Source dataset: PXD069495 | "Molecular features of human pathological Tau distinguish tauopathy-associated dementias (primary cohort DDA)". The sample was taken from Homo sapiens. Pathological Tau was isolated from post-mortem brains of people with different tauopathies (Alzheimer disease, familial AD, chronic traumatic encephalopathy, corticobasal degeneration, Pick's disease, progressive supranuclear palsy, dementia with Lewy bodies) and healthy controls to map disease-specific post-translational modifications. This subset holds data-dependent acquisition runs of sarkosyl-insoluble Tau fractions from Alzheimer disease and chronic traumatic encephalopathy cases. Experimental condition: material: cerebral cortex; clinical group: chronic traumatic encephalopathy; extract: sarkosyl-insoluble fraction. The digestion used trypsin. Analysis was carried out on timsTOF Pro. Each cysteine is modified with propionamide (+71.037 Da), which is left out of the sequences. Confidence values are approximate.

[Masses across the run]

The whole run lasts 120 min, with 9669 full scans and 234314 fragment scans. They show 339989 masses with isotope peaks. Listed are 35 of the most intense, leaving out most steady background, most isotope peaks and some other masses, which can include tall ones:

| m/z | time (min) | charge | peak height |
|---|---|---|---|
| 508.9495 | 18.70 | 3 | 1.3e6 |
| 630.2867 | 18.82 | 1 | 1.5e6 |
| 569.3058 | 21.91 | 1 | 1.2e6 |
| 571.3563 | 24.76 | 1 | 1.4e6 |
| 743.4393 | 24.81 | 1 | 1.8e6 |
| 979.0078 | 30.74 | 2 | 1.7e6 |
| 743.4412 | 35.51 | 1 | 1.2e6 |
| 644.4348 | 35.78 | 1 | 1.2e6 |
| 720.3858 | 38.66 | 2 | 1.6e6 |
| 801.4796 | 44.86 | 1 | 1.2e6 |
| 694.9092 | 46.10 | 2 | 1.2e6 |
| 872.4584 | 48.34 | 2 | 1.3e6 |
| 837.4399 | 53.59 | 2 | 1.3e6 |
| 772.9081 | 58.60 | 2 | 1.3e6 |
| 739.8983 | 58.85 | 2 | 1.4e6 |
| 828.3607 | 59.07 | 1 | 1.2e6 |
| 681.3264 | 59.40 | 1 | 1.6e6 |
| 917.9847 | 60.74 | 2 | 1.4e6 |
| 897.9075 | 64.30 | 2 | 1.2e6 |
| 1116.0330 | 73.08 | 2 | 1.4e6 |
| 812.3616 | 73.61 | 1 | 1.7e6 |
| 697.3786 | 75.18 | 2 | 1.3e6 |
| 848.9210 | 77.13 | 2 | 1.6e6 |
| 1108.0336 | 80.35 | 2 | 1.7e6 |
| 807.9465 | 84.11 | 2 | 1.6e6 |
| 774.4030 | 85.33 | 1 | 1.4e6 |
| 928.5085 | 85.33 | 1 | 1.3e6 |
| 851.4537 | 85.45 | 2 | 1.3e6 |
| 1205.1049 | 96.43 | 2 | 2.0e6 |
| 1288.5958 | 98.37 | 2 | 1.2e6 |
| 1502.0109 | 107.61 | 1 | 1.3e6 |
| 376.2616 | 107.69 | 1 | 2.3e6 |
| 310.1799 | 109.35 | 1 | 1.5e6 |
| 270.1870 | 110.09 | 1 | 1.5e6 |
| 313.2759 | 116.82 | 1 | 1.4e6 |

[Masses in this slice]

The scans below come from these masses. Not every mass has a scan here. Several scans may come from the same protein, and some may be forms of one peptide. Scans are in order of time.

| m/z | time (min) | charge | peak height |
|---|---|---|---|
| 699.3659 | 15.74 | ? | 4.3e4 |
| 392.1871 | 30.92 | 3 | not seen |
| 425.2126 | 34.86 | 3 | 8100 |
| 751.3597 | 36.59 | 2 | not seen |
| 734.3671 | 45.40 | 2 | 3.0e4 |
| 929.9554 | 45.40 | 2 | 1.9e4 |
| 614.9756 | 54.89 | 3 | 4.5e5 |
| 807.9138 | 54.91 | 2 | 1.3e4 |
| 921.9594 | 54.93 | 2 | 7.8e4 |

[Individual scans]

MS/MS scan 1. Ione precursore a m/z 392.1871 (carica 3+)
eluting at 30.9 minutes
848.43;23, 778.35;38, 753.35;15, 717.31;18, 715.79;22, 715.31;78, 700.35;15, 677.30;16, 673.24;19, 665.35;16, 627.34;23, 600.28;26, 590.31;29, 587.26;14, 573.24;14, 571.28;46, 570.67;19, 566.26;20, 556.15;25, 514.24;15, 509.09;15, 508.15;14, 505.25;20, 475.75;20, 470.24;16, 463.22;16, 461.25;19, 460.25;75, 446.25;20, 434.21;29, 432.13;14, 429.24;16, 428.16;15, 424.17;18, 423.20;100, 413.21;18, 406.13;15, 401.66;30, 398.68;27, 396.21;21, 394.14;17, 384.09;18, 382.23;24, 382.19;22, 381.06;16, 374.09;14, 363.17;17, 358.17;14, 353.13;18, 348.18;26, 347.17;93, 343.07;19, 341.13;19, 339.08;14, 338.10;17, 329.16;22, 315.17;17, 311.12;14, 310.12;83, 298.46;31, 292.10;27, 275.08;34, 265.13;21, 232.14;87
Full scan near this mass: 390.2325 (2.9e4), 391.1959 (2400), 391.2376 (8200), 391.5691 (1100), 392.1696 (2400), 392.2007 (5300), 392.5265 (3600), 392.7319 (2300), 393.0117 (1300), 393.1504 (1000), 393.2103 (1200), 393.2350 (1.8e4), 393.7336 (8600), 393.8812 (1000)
Possible sequences:
  DGHLYELDGR (0.98)
Protein: Ubiquitin carboxyl-terminal hydrolase isozyme L1 (UCHL1, P09936) (or a close relative)
Interpreted peaks: {"232.14": "y2", "292.10": "b3-H2O", "310.12": "b3", "329.16": "y3-H2O", "347.17": "y3", "423.20": "b4", "460.25": "y4", "571.28": "y5-H2O", "715.31": "b6", "848.43": "y7-NH3"}

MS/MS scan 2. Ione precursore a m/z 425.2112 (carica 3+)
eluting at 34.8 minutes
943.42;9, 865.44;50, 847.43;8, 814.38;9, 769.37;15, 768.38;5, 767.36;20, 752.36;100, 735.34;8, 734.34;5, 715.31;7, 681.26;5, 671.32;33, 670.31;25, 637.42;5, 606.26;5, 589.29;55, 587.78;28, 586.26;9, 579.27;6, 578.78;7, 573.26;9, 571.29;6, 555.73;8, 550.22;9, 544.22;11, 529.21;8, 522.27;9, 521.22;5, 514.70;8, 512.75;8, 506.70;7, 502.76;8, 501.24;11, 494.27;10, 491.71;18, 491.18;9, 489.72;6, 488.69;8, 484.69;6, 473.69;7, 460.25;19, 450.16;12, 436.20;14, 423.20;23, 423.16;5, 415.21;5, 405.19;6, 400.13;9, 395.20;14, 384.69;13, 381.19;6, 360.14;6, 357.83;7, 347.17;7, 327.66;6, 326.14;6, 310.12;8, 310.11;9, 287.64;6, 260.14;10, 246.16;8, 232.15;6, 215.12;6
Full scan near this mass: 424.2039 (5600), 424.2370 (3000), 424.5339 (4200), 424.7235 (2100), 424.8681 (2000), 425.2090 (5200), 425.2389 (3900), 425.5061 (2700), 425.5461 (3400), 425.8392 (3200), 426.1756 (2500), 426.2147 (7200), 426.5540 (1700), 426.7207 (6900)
Compared with scan 1, this peptide measures about 99.07 Da heavier. The peaks in common include scan 1's y3 and y4. Moved by the same mass: scan 1's b4 to 522.27 (b5 here), b6 to 814.38 (b7 here).
Possible sequences:
  VDGHLYELDGR (0.99)
Protein: Ubiquitin carboxyl-terminal hydrolase isozyme L1 (UCHL1, P09936) (or a close relative)
Interpreted peaks: {"215.12": "y2-NH3", "310.11": "DGH internal", "347.17": "y3", "423.20": "DGHL internal", "460.25": "y4", "494.27": "a5", "512.75": "b9-H2O^2+", "521.22": "YELD internal", "522.27": "b5", "571.29": "y5-H2O", "578.78": "y10-H2O^2+", "579.27": "y10-NH3^2+", "587.78": "y10^2+", "589.29": "y5", "734.34": "y6-H2O", "735.34": "y6-NH3", "752.36": "y6", "814.38": "b7", "847.43": "y7-H2O", "865.44": "y7"}

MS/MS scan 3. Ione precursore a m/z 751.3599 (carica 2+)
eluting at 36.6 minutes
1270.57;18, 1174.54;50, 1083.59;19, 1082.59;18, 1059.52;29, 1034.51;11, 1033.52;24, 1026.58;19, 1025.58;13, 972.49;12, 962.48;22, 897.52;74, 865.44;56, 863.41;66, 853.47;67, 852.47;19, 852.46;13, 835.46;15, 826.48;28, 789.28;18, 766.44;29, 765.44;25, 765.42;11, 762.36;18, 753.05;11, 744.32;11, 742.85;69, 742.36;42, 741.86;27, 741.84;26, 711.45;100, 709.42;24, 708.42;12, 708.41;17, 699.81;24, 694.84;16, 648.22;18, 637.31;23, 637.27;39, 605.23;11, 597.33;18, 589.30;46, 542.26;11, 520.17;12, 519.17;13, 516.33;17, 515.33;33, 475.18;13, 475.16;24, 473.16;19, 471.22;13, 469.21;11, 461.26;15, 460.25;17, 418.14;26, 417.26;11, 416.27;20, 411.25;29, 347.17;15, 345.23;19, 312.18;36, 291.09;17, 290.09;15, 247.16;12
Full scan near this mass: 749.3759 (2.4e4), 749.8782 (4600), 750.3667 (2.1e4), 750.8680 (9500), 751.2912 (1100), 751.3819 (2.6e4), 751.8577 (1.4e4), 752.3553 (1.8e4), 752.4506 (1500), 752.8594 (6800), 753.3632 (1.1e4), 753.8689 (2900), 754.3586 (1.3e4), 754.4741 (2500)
Compared with scan 2, the neutral mass is about 228.09 Da heavier. The peaks in common include that scan's y3, y4, y5 and y7.
Possible sequences:
  NNVDGHLYELDGR (0.99)
Protein: Ubiquitin carboxyl-terminal hydrolase isozyme L1 (UCHL1, P09936)
Interpreted peaks: {"347.17": "y3", "460.25": "y4", "589.30": "y5", "637.27": "b6", "637.31": "y11^2+", "742.36": "precursor-H2O^2+", "742.85": "precursor-NH3^2+", "865.44": "y7", "1059.52": "y9", "1174.54": "y10", "1270.57": "b11"}

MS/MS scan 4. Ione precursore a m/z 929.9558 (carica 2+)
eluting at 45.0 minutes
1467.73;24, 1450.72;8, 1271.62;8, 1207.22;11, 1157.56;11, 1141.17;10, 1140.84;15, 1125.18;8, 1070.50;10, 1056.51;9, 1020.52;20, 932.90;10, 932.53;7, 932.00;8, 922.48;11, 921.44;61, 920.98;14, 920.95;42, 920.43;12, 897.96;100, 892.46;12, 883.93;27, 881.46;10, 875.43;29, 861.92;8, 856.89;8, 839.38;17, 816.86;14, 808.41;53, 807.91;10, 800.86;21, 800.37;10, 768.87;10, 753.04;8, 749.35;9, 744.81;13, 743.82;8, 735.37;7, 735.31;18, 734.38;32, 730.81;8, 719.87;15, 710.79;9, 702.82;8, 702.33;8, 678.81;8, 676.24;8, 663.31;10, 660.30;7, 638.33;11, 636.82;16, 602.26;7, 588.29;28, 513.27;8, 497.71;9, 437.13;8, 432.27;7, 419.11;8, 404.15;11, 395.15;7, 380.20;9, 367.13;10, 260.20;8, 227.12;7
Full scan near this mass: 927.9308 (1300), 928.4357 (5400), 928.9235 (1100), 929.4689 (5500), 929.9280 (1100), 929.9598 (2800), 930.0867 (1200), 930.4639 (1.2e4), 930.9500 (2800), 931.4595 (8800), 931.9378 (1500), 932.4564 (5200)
Possible sequences:
  M[Oxidation]PFPVNHGASSEDTLLK (0.99)
Protein: Ubiquitin carboxyl-terminal hydrolase isozyme L1 (UCHL1, P09936)
Interpreted peaks: {"260.20": "y2", "588.29": "b5", "638.33": "b6-CH4SO", "702.33": "b6", "734.38": "y14^2+", "735.31": "b14-NH3^2+", "743.82": "b14^2+", "800.37": "b15^2+", "807.91": "y15^2+", "839.38": "b7", "856.89": "b16^2+", "875.43": "y8-NH3", "892.46": "y8", "897.96": "precursor-CH4SO^2+", "920.95": "precursor-H2O^2+", "921.44": "precursor-NH3^2+", "1020.52": "y10", "1157.56": "y11", "1271.62": "y12", "1450.72": "y14-NH3", "1467.73": "y14"}

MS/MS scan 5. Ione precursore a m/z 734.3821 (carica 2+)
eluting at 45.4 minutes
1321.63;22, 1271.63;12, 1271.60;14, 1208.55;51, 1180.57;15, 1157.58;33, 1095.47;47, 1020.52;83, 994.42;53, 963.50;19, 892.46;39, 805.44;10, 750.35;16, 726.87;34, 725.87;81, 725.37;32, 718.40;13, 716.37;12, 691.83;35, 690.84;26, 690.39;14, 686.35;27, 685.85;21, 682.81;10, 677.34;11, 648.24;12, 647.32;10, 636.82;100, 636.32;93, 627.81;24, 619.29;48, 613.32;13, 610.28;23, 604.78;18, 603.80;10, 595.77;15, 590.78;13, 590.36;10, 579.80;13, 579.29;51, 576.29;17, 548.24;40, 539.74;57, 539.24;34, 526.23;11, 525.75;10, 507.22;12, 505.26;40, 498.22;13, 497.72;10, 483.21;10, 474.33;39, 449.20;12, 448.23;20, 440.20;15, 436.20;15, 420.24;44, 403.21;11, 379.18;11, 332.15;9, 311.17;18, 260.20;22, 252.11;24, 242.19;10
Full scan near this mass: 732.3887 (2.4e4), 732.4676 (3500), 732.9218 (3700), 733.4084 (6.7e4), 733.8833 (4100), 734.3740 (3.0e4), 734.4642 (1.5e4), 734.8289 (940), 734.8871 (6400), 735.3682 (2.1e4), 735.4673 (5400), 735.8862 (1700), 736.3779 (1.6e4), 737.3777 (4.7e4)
Relative to scan 4, the neutral mass is about 391.15 Da lighter. The two peak together, so the shorter may have broken off the longer in the ion source. The peaks in common include that scan's y2, y8, y10, y11 and y12. Moved by the same mass, divided by the ion's charge: that scan's b7 to 448.23 (b4 here), b14^2+ to 548.24 (b11^2+ here), b15^2+ to 604.78 (b12^2+ here).
Possible sequences:
  PVNHGASSEDTLLK (0.99)
Protein: Ubiquitin carboxyl-terminal hydrolase isozyme L1 (UCHL1, P09936)
Interpreted peaks: {"260.20": "y2", "311.17": "b3", "403.21": "y7^2+", "420.24": "a4", "440.20": "b9^2+", "448.23": "b4", "474.33": "y4", "497.72": "b10^2+", "505.26": "b5", "539.24": "b11-H2O^2+", "539.74": "b11-NH3^2+", "548.24": "b11^2+", "576.29": "b6", "579.29": "y11^2+", "595.77": "b12-H2O^2+", "604.78": "b12^2+", "627.81": "y12-NH3^2+", "636.32": "y12^2+", "636.82": "y12^2+ isotope", "677.34": "y13-NH3^2+", "685.85": "y13^2+", "686.35": "y13^2+ isotope", "718.40": "y6", "725.37": "precursor-H2O^2+", "725.87": "precursor-NH3^2+", "750.35": "b8", "805.44": "y7", "892.46": "y8", "963.50": "y9", "994.42": "b10", "1020.52": "y10", "1095.47": "b11", "1157.58": "y11", "1208.55": "b12", "1271.63": "y12", "1321.63": "b13"}

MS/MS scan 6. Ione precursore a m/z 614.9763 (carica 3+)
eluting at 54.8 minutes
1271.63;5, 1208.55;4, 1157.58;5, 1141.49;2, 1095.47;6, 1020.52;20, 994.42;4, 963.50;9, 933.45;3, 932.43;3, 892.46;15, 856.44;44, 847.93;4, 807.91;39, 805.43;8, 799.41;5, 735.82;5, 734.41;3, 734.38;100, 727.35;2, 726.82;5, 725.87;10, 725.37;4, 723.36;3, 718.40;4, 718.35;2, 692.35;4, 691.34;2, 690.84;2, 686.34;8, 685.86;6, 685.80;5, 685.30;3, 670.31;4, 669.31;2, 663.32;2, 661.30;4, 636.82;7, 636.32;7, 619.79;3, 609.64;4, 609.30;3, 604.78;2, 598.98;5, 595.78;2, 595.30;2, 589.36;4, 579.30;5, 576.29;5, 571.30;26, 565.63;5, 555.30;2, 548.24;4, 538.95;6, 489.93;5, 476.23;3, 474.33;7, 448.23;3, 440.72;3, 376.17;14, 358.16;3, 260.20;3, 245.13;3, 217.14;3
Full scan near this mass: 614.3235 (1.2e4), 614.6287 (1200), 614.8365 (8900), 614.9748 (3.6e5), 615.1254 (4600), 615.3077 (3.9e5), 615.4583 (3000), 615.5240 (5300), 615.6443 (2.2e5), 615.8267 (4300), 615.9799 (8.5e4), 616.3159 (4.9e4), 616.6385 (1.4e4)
Against scan 4, this peptide measures about 15.99 Da lighter. The peaks in common include that scan's y2, y8, y10, y11, y12, y14^2+ and y15^2+. Shifted by that mass, divided by the ion's charge: that scan's b6 to 686.34, b14^2+ to 735.82.
Possible sequences:
  MPFPVNHGASSEDTLLK (0.99)
Protein: Ubiquitin carboxyl-terminal hydrolase isozyme L1 (UCHL1, P09936)
Interpreted peaks: {"217.14": "PF-CO internal", "245.13": "PF internal", "260.20": "y2", "358.16": "b3-H2O", "376.17": "b3", "440.72": "b8^2+", "448.23": "PVNH internal", "474.33": "y4", "476.23": "b9^2+", "489.93": "y14^3+", "538.95": "y15^3+", "555.30": "PFPVN internal", "571.30": "y16^3+", "576.29": "PVNHGA internal", "579.30": "y11^2+", "589.36": "y5", "609.30": "precursor-NH3^3+", "609.64": "precursor-NH3^3+ isotope", "636.32": "y12^2+", "636.82": "y12^2+ isotope", "669.31": "b6-NH3", "685.30": "b13^2+", "685.80": "b13^2+ isotope", "685.86": "y13^2+", "686.34": "b6", "718.40": "y6", "725.37": "y14-H2O^2+", "725.87": "y14-NH3^2+", "726.82": "b14-H2O^2+", "734.38": "y14^2+", "735.82": "b14^2+", "799.41": "y15-NH3^2+", "805.43": "y7", "807.91": "y15^2+", "847.93": "y16-NH3^2+", "856.44": "y16^2+", "892.46": "y8", "933.45": "b9-H2O", "963.50": "y9", "1020.52": "y10", "1157.58": "y11", "1271.63": "y12"}

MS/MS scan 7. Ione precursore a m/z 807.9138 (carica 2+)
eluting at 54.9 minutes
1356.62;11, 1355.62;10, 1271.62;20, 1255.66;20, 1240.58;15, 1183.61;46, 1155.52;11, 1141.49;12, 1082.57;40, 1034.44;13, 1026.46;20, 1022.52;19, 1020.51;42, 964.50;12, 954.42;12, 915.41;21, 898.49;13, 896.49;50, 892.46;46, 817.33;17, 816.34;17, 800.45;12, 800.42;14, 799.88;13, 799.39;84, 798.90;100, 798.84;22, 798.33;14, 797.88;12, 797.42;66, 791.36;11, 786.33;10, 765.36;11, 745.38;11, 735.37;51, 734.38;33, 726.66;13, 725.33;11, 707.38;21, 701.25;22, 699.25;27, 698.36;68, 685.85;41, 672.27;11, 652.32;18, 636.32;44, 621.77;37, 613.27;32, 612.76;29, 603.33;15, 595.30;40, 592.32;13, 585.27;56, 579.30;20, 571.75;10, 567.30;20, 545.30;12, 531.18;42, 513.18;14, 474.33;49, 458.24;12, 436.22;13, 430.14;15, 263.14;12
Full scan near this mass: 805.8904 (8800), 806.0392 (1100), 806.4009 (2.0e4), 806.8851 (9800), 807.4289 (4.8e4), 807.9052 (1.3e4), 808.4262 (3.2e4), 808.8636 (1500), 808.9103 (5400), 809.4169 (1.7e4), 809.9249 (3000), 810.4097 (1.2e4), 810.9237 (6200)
Against scan 5, the neutral mass is about 147.06 Da heavier. Recurring here: that scan's y4, y8, y10, y11^2+, y12, y12^2+ and y13^2+. Shifted by that mass, divided by the ion's charge: scan 5's b3 to 458.24 (b4 here), b4 to 595.30 (b5 here), b5 to 652.32 (b6 here), b10 to 1141.49 (b11 here), b11^2+ to 621.77 (b12^2+ here).
Possible sequences:
  FPVNHGASSEDTLLK (0.99)
Protein: Ubiquitin carboxyl-terminal hydrolase isozyme L1 (UCHL1, P09936)
Interpreted peaks: {"458.24": "b4", "474.33": "y4", "567.30": "a5", "579.30": "y11^2+", "595.30": "b5", "612.76": "b12-H2O^2+", "613.27": "b12-H2O^2+ isotope", "621.77": "b12^2+", "636.32": "y12^2+", "652.32": "b6", "685.85": "y13^2+", "734.38": "y14^2+", "798.90": "precursor-H2O^2+", "799.39": "precursor-NH3^2+", "892.46": "y8", "1020.51": "y10", "1026.46": "b10", "1141.49": "b11", "1271.62": "y12", "1355.62": "b13", "1356.62": "b13 isotope"}

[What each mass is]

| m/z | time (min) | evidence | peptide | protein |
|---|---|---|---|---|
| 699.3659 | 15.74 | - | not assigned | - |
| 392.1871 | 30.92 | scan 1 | DGHLYELDGR | UCHL1 (or a close relative) |
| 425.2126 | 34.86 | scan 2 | VDGHLYELDGR | UCHL1 (or a close relative) |
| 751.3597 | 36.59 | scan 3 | NNVDGHLYELDGR | UCHL1 |
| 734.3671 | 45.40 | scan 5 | PVNHGASSEDTLLK | UCHL1 |
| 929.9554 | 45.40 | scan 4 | M[Oxidation]PFPVNHGASSEDTLLK | UCHL1 |
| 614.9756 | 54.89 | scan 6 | MPFPVNHGASSEDTLLK | UCHL1 |
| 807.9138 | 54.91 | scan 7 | FPVNHGASSEDTLLK | UCHL1 |
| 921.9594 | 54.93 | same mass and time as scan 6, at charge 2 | MPFPVNHGASSEDTLLK | UCHL1 |

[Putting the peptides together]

- Scans 1, 2, 3, 4, 5, 6 and 7: 6 peptides of Ubiquitin carboxyl-terminal hydrolase isozyme L1 (UCHL1, P09936). These scans cover residues 166-195 of its 223 residues. 2 of the peptides could also come from a close relative.